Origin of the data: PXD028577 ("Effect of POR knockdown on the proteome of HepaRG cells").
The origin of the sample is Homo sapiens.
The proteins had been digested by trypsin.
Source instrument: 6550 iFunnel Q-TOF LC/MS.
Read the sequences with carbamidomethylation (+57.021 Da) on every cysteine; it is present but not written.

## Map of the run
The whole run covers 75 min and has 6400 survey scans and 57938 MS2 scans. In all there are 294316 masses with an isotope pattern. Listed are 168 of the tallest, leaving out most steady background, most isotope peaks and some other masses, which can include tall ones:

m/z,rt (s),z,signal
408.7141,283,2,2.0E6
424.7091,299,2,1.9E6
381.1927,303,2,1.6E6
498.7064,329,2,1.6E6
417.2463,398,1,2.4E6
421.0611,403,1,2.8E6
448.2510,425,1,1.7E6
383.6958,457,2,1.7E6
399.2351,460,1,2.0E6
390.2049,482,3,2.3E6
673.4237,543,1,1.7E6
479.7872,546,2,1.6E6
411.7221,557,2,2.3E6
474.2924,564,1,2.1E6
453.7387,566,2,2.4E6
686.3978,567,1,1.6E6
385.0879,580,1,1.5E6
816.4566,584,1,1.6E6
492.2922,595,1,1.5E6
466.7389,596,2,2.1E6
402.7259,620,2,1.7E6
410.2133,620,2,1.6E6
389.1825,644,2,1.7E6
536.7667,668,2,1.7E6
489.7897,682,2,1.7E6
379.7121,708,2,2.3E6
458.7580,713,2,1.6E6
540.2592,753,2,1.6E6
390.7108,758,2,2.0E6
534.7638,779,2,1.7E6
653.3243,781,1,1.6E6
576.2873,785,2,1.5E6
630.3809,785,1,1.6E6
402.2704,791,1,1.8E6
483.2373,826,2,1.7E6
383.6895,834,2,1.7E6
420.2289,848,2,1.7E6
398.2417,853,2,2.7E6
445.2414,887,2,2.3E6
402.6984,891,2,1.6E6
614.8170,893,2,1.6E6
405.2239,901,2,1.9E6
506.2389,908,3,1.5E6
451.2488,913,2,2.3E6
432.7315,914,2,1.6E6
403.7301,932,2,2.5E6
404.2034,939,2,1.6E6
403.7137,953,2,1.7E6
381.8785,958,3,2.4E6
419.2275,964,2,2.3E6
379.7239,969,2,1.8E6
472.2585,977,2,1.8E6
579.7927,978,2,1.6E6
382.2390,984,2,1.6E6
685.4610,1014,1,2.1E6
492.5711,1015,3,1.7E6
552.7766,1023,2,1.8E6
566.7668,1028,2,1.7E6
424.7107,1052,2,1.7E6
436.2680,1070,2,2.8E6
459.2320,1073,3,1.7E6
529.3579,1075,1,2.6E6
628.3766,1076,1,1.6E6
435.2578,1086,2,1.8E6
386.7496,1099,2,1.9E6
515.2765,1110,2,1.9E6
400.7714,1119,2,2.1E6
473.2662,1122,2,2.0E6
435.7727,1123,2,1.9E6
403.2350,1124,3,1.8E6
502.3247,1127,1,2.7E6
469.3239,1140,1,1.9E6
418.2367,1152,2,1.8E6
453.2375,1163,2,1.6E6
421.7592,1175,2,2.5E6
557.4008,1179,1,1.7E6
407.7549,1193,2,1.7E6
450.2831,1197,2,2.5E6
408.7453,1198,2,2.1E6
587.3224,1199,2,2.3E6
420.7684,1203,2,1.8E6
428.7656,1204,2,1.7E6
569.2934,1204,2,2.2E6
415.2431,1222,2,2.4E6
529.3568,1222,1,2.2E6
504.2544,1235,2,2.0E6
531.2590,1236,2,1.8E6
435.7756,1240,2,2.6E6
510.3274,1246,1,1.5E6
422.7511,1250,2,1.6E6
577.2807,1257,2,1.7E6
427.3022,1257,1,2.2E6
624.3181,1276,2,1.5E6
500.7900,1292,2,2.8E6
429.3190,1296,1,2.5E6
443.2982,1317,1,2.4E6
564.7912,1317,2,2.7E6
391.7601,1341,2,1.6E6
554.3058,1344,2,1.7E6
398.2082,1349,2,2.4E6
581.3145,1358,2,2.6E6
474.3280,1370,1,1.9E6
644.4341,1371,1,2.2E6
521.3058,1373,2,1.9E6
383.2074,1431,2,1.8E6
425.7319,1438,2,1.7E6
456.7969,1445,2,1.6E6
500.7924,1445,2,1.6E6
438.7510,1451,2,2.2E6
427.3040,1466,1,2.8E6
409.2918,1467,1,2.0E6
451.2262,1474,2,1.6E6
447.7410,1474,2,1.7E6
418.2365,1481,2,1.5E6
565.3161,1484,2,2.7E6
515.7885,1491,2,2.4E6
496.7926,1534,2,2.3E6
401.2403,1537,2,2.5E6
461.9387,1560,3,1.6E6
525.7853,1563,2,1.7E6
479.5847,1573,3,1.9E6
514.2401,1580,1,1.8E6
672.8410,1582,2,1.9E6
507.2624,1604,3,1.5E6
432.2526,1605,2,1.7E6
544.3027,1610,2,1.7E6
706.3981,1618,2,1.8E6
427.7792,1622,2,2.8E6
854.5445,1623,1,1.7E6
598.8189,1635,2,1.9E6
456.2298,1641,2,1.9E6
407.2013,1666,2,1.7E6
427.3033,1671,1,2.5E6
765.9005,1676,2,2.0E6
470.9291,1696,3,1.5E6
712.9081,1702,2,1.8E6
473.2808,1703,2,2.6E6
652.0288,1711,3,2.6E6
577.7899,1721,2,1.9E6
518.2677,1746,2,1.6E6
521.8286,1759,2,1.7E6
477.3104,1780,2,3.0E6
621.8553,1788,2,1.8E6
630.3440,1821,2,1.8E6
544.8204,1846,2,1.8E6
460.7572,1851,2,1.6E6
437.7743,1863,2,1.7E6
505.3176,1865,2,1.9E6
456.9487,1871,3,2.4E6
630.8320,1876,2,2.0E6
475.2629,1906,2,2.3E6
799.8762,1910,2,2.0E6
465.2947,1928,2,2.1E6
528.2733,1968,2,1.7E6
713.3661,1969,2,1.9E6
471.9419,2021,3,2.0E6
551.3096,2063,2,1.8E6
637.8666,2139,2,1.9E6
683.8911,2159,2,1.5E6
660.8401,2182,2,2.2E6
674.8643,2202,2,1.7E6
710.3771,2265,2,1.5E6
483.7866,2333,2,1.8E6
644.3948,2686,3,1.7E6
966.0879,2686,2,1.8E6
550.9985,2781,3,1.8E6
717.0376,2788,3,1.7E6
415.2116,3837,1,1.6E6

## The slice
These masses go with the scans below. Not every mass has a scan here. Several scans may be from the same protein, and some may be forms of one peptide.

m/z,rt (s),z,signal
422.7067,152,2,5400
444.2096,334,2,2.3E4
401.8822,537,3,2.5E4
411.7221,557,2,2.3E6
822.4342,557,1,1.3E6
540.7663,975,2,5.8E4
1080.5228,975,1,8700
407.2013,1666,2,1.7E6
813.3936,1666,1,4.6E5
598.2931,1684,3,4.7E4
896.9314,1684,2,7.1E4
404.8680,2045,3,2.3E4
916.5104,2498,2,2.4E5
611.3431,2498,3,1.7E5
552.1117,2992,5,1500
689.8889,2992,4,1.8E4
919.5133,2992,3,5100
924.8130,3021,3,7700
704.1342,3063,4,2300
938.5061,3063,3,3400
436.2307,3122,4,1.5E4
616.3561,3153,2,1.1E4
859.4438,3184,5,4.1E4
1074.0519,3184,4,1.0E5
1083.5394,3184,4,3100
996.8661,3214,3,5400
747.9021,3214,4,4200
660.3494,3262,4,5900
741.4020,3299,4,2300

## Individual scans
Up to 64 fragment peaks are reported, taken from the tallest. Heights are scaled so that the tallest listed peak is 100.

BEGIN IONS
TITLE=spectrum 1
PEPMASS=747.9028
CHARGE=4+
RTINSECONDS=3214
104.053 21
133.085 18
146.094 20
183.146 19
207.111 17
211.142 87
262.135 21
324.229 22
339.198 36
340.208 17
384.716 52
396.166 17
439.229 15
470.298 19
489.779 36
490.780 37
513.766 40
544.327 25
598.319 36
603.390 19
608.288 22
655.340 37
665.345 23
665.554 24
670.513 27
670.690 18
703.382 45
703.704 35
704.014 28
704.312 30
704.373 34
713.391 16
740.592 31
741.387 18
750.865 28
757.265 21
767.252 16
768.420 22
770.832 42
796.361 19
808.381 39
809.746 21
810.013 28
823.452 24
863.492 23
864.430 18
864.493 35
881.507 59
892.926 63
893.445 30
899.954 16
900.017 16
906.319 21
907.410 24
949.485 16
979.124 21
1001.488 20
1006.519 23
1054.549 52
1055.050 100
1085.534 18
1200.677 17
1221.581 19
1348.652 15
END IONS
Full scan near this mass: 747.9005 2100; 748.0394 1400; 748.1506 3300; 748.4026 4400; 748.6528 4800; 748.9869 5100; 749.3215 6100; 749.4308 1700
Best match: PLQGTTGLIPLLGIDVWEHAYYLQYK [90%]
Identified fragments: 183.146 -> a2, 211.142 -> b2, 324.229 -> internal-LIP, 339.198 -> b3, 439.229 -> y6++, 598.319 -> b6, 655.340 -> b7, 768.420 -> b8, 863.492 -> b9-H2O, 864.430 -> y13++, 864.493 -> b9-NH3, 881.507 -> b9, 892.926 -> y14++, 949.485 -> y15++, 1054.549 -> y17++, 1055.050 -> y17++ M+1, 1085.534 -> y8

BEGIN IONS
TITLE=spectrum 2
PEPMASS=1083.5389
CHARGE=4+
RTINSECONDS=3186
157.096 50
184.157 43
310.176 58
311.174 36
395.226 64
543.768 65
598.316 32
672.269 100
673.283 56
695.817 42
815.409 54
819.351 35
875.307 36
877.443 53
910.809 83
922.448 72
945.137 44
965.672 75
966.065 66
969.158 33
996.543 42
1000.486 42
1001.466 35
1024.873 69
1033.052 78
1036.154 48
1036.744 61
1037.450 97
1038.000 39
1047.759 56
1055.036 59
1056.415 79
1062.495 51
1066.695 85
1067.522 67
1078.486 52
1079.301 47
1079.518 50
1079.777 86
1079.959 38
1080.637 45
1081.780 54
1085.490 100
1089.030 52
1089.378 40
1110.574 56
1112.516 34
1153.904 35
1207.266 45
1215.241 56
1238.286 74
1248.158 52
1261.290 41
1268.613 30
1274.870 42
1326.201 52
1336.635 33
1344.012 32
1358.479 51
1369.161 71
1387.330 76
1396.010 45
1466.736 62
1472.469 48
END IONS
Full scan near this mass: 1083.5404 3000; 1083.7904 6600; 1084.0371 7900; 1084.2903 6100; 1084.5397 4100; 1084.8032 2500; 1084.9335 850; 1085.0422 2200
Best match: no reliable match

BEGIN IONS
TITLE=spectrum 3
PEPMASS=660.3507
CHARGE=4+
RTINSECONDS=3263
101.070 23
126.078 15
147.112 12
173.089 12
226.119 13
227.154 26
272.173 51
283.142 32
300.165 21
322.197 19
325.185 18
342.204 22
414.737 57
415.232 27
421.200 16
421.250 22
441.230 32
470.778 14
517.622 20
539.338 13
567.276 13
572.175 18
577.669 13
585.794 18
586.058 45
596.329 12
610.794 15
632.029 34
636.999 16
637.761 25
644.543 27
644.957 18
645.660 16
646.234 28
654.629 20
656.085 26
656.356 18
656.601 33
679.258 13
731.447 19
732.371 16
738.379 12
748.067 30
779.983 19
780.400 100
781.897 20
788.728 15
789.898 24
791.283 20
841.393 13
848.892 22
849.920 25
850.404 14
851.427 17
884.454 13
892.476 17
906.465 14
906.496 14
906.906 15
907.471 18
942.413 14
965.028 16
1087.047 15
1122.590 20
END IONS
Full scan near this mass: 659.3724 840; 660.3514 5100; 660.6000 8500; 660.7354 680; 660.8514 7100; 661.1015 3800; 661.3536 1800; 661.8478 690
Best match: not identified

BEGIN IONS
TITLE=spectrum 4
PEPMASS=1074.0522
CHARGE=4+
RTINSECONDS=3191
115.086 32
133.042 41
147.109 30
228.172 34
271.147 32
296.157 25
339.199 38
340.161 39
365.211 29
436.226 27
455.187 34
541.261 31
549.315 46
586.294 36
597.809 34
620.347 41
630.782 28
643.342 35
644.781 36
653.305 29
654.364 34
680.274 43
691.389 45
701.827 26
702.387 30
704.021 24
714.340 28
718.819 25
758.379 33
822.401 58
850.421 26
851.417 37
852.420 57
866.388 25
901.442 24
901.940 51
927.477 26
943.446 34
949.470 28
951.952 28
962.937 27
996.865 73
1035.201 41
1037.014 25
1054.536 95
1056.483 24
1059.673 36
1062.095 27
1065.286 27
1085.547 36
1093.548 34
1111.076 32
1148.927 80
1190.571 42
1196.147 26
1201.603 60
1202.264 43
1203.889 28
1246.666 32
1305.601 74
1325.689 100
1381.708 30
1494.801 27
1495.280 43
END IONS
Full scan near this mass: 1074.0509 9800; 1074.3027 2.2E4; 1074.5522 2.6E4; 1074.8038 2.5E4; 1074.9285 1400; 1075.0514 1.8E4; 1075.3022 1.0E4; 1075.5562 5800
Relative to scan 1, this peptide measures about 1304.60 Da heavier. The peaks in common include that scan's y8, y15++ and y17++.
Best match: GHLQIAACPNQDPLQGTTGLIPLLGIDVWEHAYYLQYK [90%]
Identified fragments: 133.042 -> immonium C(cam), 339.199 -> internal-PLQ, 340.161 -> internal-PNQ, 436.226 -> b4, 455.187 -> internal-PNQD, 549.315 -> b5, 620.347 -> b6, 644.781 -> b12-NH3++, 653.305 -> b12++, 691.389 -> b7, 701.827 -> b13++, 758.379 -> b14++, 822.401 -> b15++, 851.417 -> b8, 901.442 -> b17++, 901.940 -> b17++ M+1, 943.446 -> b18-NH3++, 949.470 -> y15++, 951.952 -> b18++, 996.865 -> y26+++, 1035.201 -> y27+++, 1037.014 -> b20++, 1054.536 -> y17++, 1085.547 -> y8, 1093.548 -> b21++, 1111.076 -> y18++, 1190.571 -> b11, 1196.147 -> y20++, 1201.603 -> y31+++, 1246.666 -> y21++, 1305.601 -> b12, 1325.689 -> y23++, 1494.801 -> y26++

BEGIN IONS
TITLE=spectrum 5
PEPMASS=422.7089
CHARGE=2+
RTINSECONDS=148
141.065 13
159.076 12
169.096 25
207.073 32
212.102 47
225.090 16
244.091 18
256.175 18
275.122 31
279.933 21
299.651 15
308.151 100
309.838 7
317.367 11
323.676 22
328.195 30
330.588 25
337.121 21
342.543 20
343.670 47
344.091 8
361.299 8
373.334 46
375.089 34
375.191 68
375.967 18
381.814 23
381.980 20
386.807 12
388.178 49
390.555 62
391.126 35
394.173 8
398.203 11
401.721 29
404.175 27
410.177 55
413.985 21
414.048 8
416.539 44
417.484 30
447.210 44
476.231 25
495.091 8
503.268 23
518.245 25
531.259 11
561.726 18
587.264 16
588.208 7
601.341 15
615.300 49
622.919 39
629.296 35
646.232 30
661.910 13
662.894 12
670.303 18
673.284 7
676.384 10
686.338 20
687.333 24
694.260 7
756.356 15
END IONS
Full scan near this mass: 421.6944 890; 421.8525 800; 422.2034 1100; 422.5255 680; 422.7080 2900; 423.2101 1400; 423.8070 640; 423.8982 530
Best match: ASAPAPGHH [90%]
Identified fragments: 141.065 -> b2-H2O, 159.076 -> b2, 212.102 -> b3-H2O, 275.122 -> y2-H2O, 308.151 -> y6++, 343.670 -> y7++, 398.203 -> b5, 447.210 -> y4, 518.245 -> y5, 615.300 -> y6, 686.338 -> y7

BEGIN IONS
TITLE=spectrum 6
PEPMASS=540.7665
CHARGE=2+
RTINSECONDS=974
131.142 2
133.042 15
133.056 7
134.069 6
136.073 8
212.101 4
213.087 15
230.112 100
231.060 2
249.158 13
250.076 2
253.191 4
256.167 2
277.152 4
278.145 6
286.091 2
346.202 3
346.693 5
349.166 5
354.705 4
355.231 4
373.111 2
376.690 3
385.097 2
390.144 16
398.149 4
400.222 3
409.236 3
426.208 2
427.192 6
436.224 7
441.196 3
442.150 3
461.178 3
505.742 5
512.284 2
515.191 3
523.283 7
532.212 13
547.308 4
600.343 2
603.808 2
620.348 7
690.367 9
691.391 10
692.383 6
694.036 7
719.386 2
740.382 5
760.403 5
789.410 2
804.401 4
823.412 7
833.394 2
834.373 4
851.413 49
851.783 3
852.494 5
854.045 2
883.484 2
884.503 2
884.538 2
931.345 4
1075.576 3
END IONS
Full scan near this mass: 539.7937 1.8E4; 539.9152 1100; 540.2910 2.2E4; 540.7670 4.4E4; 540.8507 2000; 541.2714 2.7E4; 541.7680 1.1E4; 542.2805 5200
Against scan 4, this peptide measures about 3212.66 Da lighter. Recurring here: that scan's b4, b6, b7 and b8.
Best match: GHLQIAACPN [99%]
Identified fragments: 133.042 -> immonium C(cam), 212.101 -> y2-H2O, 213.087 -> y2-NH3, 230.112 -> y2, 346.202 -> b7++, 355.231 -> internal-LQI, 373.111 -> y3-NH3, 390.144 -> y3, 426.208 -> b8++, 436.224 -> b4, 461.178 -> y4, 515.191 -> y5-NH3, 532.212 -> y5, 620.348 -> b6, 691.391 -> b7, 833.394 -> b8-H2O, 834.373 -> b8-NH3, 851.413 -> b8

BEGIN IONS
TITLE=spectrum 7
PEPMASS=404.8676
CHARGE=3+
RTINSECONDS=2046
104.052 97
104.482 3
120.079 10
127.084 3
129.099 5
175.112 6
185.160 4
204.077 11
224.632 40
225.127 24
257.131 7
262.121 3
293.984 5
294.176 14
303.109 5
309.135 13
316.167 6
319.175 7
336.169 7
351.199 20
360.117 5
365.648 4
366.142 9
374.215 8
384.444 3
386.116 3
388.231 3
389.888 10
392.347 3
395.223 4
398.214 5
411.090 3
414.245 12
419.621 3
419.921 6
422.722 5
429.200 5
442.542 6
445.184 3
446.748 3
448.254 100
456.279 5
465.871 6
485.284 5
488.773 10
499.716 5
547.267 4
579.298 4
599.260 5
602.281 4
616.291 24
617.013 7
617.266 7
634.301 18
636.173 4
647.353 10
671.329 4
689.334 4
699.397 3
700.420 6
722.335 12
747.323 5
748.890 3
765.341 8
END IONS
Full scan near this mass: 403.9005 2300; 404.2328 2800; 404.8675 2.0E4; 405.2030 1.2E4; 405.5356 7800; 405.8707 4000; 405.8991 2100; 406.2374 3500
Best match: (carb)-MPKFSMPGFK [80%]
Identified fragments: 104.052 -> immonium M, 120.079 -> immonium F, 224.632 -> y4++, 294.176 -> y2, 351.199 -> y3, 448.254 -> y4, 547.267 -> b4, 579.298 -> y5, 616.291 -> b5-H2O, 617.266 -> b5-NH3, 634.301 -> b5, 747.323 -> b6-H2O, 765.341 -> b6

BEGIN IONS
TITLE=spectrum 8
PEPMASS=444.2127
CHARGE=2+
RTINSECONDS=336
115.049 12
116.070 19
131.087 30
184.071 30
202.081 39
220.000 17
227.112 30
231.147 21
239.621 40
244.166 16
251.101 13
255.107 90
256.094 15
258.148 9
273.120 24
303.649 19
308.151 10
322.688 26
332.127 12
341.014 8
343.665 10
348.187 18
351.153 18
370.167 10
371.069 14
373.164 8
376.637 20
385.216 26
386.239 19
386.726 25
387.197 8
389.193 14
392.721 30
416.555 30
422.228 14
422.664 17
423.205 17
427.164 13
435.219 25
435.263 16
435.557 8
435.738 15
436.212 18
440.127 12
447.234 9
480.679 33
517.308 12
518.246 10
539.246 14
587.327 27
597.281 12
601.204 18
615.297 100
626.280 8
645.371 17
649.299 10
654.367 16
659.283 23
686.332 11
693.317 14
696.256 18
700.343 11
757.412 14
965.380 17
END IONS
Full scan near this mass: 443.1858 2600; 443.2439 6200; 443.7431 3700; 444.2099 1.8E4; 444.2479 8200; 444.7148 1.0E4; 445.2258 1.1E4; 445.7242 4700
Relative to scan 5, this peptide measures about 43.01 Da heavier. Recurring here: that scan's y5, y6, y6++, y7 and y7++. Shifted by that mass: scan 5's b2 to 202.081.
Best match: (carb)-ASAPAPGHH [80%]
Identified fragments: 115.049 -> b1, 184.071 -> b2-H2O, 202.081 -> b2, 255.107 -> b3-H2O, 273.120 -> b3, 308.151 -> y6++, 343.665 -> y7++, 370.167 -> b4, 518.246 -> y5, 615.297 -> y6, 686.332 -> y7

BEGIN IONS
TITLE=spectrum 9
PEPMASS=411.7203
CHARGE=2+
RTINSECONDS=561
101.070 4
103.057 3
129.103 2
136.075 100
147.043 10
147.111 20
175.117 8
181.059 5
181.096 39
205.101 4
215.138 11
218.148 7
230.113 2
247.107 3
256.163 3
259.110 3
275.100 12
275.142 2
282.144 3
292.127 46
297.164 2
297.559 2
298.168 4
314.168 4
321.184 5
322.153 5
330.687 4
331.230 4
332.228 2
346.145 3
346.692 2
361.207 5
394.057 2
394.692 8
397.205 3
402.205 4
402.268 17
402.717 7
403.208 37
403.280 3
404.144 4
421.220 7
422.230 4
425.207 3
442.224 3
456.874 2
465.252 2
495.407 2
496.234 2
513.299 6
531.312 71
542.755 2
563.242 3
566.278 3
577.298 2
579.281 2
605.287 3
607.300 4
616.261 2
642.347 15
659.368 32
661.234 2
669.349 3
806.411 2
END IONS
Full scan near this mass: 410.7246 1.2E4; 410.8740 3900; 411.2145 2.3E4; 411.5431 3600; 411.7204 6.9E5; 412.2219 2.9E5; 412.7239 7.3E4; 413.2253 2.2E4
Best match: YQEALAK [99%]
Identified fragments: 101.070 -> immonium Q, 129.103 -> y1-H2O, 136.075 -> immonium Y, 147.111 -> y1, 218.148 -> y2, 256.163 -> internal-ALA, 275.100 -> b2-NH3, 292.127 -> b2, 314.168 -> internal-EAL, 321.184 -> y6-H2O++, 331.230 -> y3, 402.268 -> y4, 402.717 -> precursor-H2O++, 403.208 -> precursor-NH3++, 404.144 -> b3-NH3, 442.224 -> internal-QEAL, 513.299 -> y5-H2O, 531.312 -> y5, 605.287 -> b5, 642.347 -> y6-NH3, 659.368 -> y6

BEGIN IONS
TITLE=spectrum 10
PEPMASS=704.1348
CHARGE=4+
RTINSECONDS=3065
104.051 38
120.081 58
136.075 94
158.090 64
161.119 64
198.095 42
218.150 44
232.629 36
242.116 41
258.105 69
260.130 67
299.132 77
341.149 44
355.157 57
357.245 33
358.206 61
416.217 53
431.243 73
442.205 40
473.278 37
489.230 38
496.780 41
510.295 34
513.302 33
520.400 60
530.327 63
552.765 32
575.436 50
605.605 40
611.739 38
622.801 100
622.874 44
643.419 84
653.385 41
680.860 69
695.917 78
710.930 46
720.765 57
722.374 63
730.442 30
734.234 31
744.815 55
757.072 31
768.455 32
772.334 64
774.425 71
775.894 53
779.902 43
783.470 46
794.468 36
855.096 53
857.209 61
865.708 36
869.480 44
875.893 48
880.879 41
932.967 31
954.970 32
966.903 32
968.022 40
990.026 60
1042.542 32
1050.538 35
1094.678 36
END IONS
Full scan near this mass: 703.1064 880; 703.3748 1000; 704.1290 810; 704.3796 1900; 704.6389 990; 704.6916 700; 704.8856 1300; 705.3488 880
Best match: VKAEVQNLGGELVVSGVDSAMSLIQAAK [60%]
Identified fragments: 104.051 -> immonium M, 218.150 -> y2, 431.243 -> y8++, 510.295 -> b5-NH3, 513.302 -> y5-NH3, 530.327 -> y5, 643.419 -> y6, 730.442 -> y7, 779.902 -> y16-NH3++, 968.022 -> b20-H2O++, 1042.542 -> b21++

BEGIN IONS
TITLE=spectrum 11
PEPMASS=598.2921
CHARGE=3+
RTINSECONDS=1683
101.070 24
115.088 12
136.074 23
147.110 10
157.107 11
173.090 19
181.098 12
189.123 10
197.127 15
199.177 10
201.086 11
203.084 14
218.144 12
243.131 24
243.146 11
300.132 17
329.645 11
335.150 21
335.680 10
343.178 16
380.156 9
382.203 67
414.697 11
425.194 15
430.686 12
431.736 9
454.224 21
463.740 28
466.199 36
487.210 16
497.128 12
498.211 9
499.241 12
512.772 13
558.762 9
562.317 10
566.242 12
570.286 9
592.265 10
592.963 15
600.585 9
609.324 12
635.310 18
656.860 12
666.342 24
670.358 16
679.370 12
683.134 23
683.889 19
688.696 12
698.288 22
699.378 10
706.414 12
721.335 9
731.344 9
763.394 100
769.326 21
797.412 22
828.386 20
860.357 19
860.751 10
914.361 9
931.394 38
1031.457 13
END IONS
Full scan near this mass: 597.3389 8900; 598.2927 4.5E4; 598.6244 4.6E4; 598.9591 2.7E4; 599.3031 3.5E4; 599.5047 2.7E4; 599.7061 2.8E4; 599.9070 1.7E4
Best match: MAPYQGPDAVPGALDYK [99%]
Identified fragments: 101.070 -> immonium Q, 136.074 -> immonium Y, 147.110 -> y1, 203.084 -> b2, 300.132 -> b3, 382.203 -> y7++, 431.736 -> y8++, 454.224 -> internal-PGALD, 609.324 -> y5, 666.342 -> y6, 763.394 -> y7, 860.357 -> b8, 914.361 -> b9-NH3, 931.394 -> b9

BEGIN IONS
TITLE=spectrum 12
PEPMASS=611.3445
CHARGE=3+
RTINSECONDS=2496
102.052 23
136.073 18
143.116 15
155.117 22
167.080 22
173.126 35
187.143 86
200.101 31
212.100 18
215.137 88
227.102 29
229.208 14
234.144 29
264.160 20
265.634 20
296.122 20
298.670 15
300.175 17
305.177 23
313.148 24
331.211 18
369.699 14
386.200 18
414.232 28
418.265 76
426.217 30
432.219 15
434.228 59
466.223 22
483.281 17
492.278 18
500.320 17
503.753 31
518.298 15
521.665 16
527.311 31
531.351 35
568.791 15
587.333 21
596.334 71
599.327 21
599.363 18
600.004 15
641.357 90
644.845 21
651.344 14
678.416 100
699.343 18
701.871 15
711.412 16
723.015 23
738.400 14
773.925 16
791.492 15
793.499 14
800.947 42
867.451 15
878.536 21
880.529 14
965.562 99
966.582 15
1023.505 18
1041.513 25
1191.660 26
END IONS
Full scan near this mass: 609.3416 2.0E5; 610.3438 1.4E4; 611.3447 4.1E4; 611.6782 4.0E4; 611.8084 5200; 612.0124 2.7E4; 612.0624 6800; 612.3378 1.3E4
Best match: TLAQLNPESSLFIIASK [99%]
Identified fragments: 187.143 -> a2, 200.101 -> internal-AQ, 212.100 -> internal-NP, 215.137 -> b2, 227.102 -> internal-PE, 234.144 -> y2, 305.177 -> y3, 414.232 -> b4, 418.265 -> y4, 483.281 -> y9++, 527.311 -> b5, 531.351 -> y5, 587.333 -> y11-H2O++, 596.334 -> y11++, 641.357 -> b6, 644.845 -> y12-NH3++, 678.416 -> y6, 738.400 -> b7, 773.925 -> y14++, 791.492 -> y7, 800.947 -> y15-NH3++, 867.451 -> b8, 878.536 -> y8, 965.562 -> y9, 1023.505 -> b10-H2O, 1041.513 -> b10, 1191.660 -> y11

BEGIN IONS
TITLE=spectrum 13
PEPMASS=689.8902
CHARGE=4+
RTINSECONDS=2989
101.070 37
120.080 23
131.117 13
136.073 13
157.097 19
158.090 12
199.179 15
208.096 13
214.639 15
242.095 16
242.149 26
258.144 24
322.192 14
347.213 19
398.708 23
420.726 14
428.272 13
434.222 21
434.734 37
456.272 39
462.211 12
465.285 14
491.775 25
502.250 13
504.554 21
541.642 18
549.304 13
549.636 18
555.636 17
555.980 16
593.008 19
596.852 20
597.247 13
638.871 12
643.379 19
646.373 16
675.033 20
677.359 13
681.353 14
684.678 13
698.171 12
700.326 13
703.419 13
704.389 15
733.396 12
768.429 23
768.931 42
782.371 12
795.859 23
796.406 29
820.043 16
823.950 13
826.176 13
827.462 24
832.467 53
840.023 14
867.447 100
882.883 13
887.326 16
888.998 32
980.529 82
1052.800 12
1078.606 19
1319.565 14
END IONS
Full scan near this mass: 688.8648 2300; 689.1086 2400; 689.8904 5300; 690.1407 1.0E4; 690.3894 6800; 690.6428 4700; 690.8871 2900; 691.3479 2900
Best match: RWLPAGDALLQMITIHLPSPVTAQK [90%]
Identified fragments: 101.070 -> immonium Q, 242.149 -> internal-LQ, 258.144 -> y2-NH3, 322.192 -> y6++, 398.708 -> b7++, 428.272 -> a3, 434.222 -> b8++, 456.272 -> b3, 465.285 -> internal-ITIH, 593.008 -> y16+++, 643.379 -> y6, 646.373 -> y12++, 733.396 -> b13++, 768.429 -> y14++, 768.931 -> y14++ M+1, 796.406 -> b7, 823.950 -> y15-NH3++, 827.462 -> y8, 832.467 -> y15++, 867.447 -> b8, 888.998 -> y16++, 980.529 -> b9

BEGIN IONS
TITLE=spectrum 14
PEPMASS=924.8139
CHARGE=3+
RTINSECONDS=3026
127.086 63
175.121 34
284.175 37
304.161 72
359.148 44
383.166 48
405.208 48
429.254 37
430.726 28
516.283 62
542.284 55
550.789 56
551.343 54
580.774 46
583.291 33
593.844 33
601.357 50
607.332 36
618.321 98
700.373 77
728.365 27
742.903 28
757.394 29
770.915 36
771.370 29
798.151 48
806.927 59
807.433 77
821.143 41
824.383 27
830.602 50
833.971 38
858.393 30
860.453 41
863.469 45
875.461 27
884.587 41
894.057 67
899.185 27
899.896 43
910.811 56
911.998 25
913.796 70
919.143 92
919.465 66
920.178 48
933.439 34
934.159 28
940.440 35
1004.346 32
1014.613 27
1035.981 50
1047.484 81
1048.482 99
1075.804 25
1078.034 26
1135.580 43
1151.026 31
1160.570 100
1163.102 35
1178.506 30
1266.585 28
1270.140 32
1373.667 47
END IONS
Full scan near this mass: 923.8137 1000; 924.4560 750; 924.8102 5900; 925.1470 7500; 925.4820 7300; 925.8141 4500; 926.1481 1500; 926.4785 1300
Best match: (carb)-NVRPDYLKAIWNVINWENVTER [45%]
Identified fragments: 175.121 -> y1, 304.161 -> y2, 405.208 -> y3, 542.284 -> b9-NH3++, 550.789 -> b9++, 580.774 -> y9++, 607.332 -> b10++, 618.321 -> y5, 700.373 -> b11++, 757.394 -> b12++, 771.370 -> y12-H2O++, 806.927 -> b13++, 807.433 -> b13++ M+1, 863.469 -> b14++, 911.998 -> b15-NH3++, 919.143 -> precursor-NH3+++, 933.439 -> y7, 1047.484 -> y8, 1048.482 -> y8 M+1, 1078.034 -> b17++, 1160.570 -> y9, 1373.667 -> y11

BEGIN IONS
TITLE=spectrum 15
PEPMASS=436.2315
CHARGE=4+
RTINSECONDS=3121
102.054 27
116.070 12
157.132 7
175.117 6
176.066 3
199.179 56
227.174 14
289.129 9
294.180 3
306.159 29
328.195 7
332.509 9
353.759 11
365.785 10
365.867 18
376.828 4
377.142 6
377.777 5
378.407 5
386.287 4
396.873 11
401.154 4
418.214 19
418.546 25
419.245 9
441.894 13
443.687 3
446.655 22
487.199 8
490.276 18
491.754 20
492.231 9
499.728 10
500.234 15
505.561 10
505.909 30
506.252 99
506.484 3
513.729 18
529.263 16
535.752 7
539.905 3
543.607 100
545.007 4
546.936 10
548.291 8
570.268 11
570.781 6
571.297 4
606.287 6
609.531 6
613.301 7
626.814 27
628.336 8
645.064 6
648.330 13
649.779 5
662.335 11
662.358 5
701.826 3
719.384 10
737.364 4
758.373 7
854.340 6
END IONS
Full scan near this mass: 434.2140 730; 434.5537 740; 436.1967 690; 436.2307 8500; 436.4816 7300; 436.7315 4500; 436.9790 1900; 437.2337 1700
Best match: ILLANFLAQTEALMR with a potassium ion in place of a proton (+37.956 Da) (unlocalised) [75%]
Identified fragments: 175.117 -> y1, 199.179 -> a2, 227.174 -> b2, 289.129 -> y2-NH3, 306.159 -> y2, 419.245 -> y3, 443.687 -> y7++, 490.276 -> y4, 535.752 -> y9++, 701.826 -> y12++, 758.373 -> y13++

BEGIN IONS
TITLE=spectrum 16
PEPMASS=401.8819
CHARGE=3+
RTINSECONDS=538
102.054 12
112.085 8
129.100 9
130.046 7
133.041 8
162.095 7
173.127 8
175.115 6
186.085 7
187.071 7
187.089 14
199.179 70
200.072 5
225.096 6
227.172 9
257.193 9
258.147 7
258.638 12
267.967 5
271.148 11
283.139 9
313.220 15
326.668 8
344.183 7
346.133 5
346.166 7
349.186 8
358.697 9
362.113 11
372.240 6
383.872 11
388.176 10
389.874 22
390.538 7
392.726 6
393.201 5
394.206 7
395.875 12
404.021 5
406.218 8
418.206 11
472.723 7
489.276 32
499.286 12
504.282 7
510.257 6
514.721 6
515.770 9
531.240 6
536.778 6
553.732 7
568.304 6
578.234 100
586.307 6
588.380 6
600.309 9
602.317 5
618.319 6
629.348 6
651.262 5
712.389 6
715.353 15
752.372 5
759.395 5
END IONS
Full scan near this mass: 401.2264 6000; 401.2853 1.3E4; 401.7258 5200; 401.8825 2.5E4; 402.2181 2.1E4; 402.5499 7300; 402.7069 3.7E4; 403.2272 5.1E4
Best match: GWRVSTVNER [80%]
Identified fragments: 344.183 -> b6++, 394.206 -> y7-NH3++, 395.875 -> precursor-H2O+++, 418.206 -> y3, 499.286 -> b4, 568.304 -> b5-H2O, 586.307 -> b5, 600.309 -> y5-H2O, 602.317 -> precursor++, 618.319 -> y5

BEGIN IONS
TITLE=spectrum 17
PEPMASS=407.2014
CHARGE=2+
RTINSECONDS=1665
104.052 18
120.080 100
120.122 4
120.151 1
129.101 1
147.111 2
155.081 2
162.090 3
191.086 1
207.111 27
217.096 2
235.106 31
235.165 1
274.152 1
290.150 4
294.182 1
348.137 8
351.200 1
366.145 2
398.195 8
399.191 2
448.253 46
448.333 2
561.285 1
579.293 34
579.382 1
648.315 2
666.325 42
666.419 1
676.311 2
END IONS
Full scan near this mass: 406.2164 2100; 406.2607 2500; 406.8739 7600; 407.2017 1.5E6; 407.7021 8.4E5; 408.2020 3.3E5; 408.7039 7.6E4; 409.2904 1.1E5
Best match: FSMPGFK [99%]
Identified fragments: 104.052 -> immonium M, 120.080 -> immonium F, 129.101 -> y1-H2O, 147.111 -> y1, 155.081 -> internal-PG, 207.111 -> a2, 217.096 -> b2-H2O, 235.106 -> b2, 290.150 -> y5++, 294.182 -> y2, 348.137 -> b3-H2O, 351.200 -> y3, 366.145 -> b3, 398.195 -> precursor-H2O++, 448.253 -> y4, 579.293 -> y5, 648.315 -> y6-H2O, 666.325 -> y6

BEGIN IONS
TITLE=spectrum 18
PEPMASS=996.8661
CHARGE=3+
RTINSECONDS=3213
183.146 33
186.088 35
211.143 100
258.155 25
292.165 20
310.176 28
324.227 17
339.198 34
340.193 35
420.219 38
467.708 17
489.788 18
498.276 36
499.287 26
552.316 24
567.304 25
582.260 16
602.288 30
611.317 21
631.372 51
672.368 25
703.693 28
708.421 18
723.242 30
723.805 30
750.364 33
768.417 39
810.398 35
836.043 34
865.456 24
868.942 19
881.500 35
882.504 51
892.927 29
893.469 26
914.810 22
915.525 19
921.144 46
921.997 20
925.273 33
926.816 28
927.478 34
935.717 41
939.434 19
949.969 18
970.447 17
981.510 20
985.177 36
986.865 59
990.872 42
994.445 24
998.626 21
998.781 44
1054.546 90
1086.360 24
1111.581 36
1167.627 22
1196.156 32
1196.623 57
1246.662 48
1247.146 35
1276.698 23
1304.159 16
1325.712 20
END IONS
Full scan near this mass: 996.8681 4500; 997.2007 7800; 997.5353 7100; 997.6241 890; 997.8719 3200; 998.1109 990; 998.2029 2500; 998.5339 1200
Same neutral mass as scan 1, at another charge and at about the same time. Recurring here: scan 1's b2, b3, b8, b9, y14++ and y17++.
Best match: PLQGTTGLIPLLGIDVWEHAYYLQYK [90%]
Identified fragments: 183.146 -> a2, 211.143 -> b2, 292.165 -> y2-H2O, 310.176 -> y2, 324.227 -> internal-LIP, 339.198 -> b3, 750.364 -> y11++, 768.417 -> b8, 881.500 -> b9, 892.927 -> y14++, 926.816 -> y24+++, 990.872 -> precursor-H2O+++, 1054.546 -> y17++, 1167.627 -> y19++, 1196.156 -> y20++, 1246.662 -> y21++, 1325.712 -> y23++

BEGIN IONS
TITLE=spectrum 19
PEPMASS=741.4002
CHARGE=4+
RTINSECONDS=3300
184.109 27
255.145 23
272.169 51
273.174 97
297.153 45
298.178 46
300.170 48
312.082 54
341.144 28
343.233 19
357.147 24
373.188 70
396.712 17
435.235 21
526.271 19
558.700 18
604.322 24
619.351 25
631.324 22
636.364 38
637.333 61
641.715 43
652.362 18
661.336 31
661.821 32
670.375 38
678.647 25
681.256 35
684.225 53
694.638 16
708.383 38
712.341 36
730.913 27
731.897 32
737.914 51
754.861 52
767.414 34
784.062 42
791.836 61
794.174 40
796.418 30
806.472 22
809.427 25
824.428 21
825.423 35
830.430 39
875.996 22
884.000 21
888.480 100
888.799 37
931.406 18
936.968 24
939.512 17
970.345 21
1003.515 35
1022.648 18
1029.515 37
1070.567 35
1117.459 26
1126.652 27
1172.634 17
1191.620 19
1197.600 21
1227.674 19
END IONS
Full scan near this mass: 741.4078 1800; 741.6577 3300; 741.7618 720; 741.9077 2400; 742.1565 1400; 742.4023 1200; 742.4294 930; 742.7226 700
Best match: WLPAGDALLQMITIHLPSPVTAQK(carb)YR [40%]
Identified fragments: 255.145 -> y3++, 300.170 -> b2, 637.333 -> y4, 708.383 -> y5, 809.427 -> y6, 824.428 -> b8, 884.000 -> y15++, 888.480 -> y24+++, 1126.652 -> y19++, 1227.674 -> b23++

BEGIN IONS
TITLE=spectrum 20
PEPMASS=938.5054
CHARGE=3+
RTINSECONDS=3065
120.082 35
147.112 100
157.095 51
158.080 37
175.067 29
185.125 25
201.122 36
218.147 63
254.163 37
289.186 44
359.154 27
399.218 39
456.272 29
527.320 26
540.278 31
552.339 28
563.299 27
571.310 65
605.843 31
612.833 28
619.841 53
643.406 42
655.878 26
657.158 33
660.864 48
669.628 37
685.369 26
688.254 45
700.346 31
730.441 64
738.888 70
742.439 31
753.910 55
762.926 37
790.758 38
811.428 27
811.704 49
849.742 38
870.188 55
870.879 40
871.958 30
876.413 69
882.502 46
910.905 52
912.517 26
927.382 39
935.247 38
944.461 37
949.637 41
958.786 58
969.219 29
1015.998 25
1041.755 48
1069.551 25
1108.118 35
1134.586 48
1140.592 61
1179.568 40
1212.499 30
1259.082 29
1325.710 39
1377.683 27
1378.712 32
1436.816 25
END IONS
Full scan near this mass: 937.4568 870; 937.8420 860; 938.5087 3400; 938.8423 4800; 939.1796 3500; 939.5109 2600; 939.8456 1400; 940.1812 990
Best match: VKAEVQNLGGELVVSGVDSAMSLIQAAK [90%]
Identified fragments: 147.112 -> y1, 201.122 -> y2-NH3, 218.147 -> y2, 289.186 -> y3, 359.154 -> internal-SGVD, 527.320 -> b5, 563.299 -> b11++, 619.841 -> b12++, 643.406 -> y6, 660.864 -> b13-NH3++, 730.441 -> y7, 738.888 -> y15++, 753.910 -> b15-NH3++, 882.502 -> b8, 1134.586 -> y11, 1325.710 -> b27-NH3++, 1377.683 -> y14, 1436.816 -> b14

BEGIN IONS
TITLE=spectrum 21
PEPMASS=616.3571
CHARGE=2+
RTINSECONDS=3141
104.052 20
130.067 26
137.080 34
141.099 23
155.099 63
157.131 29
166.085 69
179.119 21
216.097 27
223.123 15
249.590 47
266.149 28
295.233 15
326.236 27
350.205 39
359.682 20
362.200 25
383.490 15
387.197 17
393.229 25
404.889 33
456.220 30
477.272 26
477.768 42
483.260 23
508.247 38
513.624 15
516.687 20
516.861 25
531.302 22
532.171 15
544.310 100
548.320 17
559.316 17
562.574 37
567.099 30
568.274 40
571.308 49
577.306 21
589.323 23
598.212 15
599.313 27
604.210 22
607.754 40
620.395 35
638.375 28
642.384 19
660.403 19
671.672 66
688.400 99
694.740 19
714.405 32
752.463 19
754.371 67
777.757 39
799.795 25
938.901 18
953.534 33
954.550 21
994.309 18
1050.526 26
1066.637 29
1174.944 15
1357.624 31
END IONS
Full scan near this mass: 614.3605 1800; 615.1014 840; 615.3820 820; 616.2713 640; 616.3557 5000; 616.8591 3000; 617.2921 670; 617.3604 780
Best match: LLFGSGLPPALF [90%]
Identified fragments: 166.085 -> y1, 266.149 -> internal-PPA, 350.205 -> y3, 544.310 -> y5, 660.403 -> a7, 688.400 -> b7, 714.405 -> y7, 953.534 -> b10, 1066.637 -> b11

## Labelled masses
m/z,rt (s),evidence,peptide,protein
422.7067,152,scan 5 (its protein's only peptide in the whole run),ASAPAPGHH,ATP5MJ (rests on one peptide)
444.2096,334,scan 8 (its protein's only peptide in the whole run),(carb)-ASAPAPGHH (uncertain),"ATP5MJ, if the peptide is right (rests on one peptide)"
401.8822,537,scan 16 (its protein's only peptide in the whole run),GWRVSTVNER (uncertain),"MTMR11, if the peptide is right (rests on one peptide)"
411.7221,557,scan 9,YQEALAK,SOD2
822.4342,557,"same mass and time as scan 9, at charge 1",YQEALAK,SOD2
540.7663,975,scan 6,GHLQIAACPN,SOD2
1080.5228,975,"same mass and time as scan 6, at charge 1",GHLQIAACPN,SOD2
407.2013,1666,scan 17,FSMPGFK,AHNAK
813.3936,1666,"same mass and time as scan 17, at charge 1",FSMPGFK,AHNAK
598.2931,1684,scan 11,MAPYQGPDAVPGALDYK,ACTN4
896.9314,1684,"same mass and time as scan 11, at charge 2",MAPYQGPDAVPGALDYK,ACTN4
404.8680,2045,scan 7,(carb)-MPKFSMPGFK (uncertain),"AHNAK, if the peptide is right"
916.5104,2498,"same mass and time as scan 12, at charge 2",TLAQLNPESSLFIIASK,GPI
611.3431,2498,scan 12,TLAQLNPESSLFIIASK,GPI
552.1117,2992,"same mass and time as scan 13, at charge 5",RWLPAGDALLQMITIHLPSPVTAQK,EEF2
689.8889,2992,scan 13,RWLPAGDALLQMITIHLPSPVTAQK,EEF2
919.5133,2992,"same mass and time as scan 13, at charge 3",RWLPAGDALLQMITIHLPSPVTAQK,EEF2
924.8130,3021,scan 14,(carb)-NVRPDYLKAIWNVINWENVTER (only a guess),"SOD2, if the peptide is right"
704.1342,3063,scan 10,VKAEVQNLGGELVVSGVDSAMSLIQAAK (uncertain),"CTNNA1, if the peptide is right"
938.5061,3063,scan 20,VKAEVQNLGGELVVSGVDSAMSLIQAAK,CTNNA1
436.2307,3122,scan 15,"ILLANFLAQTEALMR, carrying a potassium ion in place of a proton (+37.956 Da) at an undetermined site (uncertain)","GPI, if the peptide is right"
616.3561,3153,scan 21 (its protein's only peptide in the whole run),LLFGSGLPPALF,PSMG2 (rests on one peptide)
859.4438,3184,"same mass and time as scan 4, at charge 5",GHLQIAACPNQDPLQGTTGLIPLLGIDVWEHAYYLQYK,SOD2
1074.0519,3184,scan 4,GHLQIAACPNQDPLQGTTGLIPLLGIDVWEHAYYLQYK,SOD2
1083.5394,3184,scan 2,unlabelled,-
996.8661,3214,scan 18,PLQGTTGLIPLLGIDVWEHAYYLQYK,SOD2
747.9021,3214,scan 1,PLQGTTGLIPLLGIDVWEHAYYLQYK,SOD2
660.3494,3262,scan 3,unlabelled,-
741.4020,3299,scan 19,WLPAGDALLQMITIHLPSPVTAQK(carb)YR (only a guess),"EEF2, if the peptide is right"

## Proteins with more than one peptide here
- Scans 1, 4, 6, 9 and 18: 4 peptides of Superoxide dismutase [Mn], mitochondrial (SOD2, P04179). These scans cover residues 69-75 and 157-194 of its 222 residues. Scan 14 may belong here too.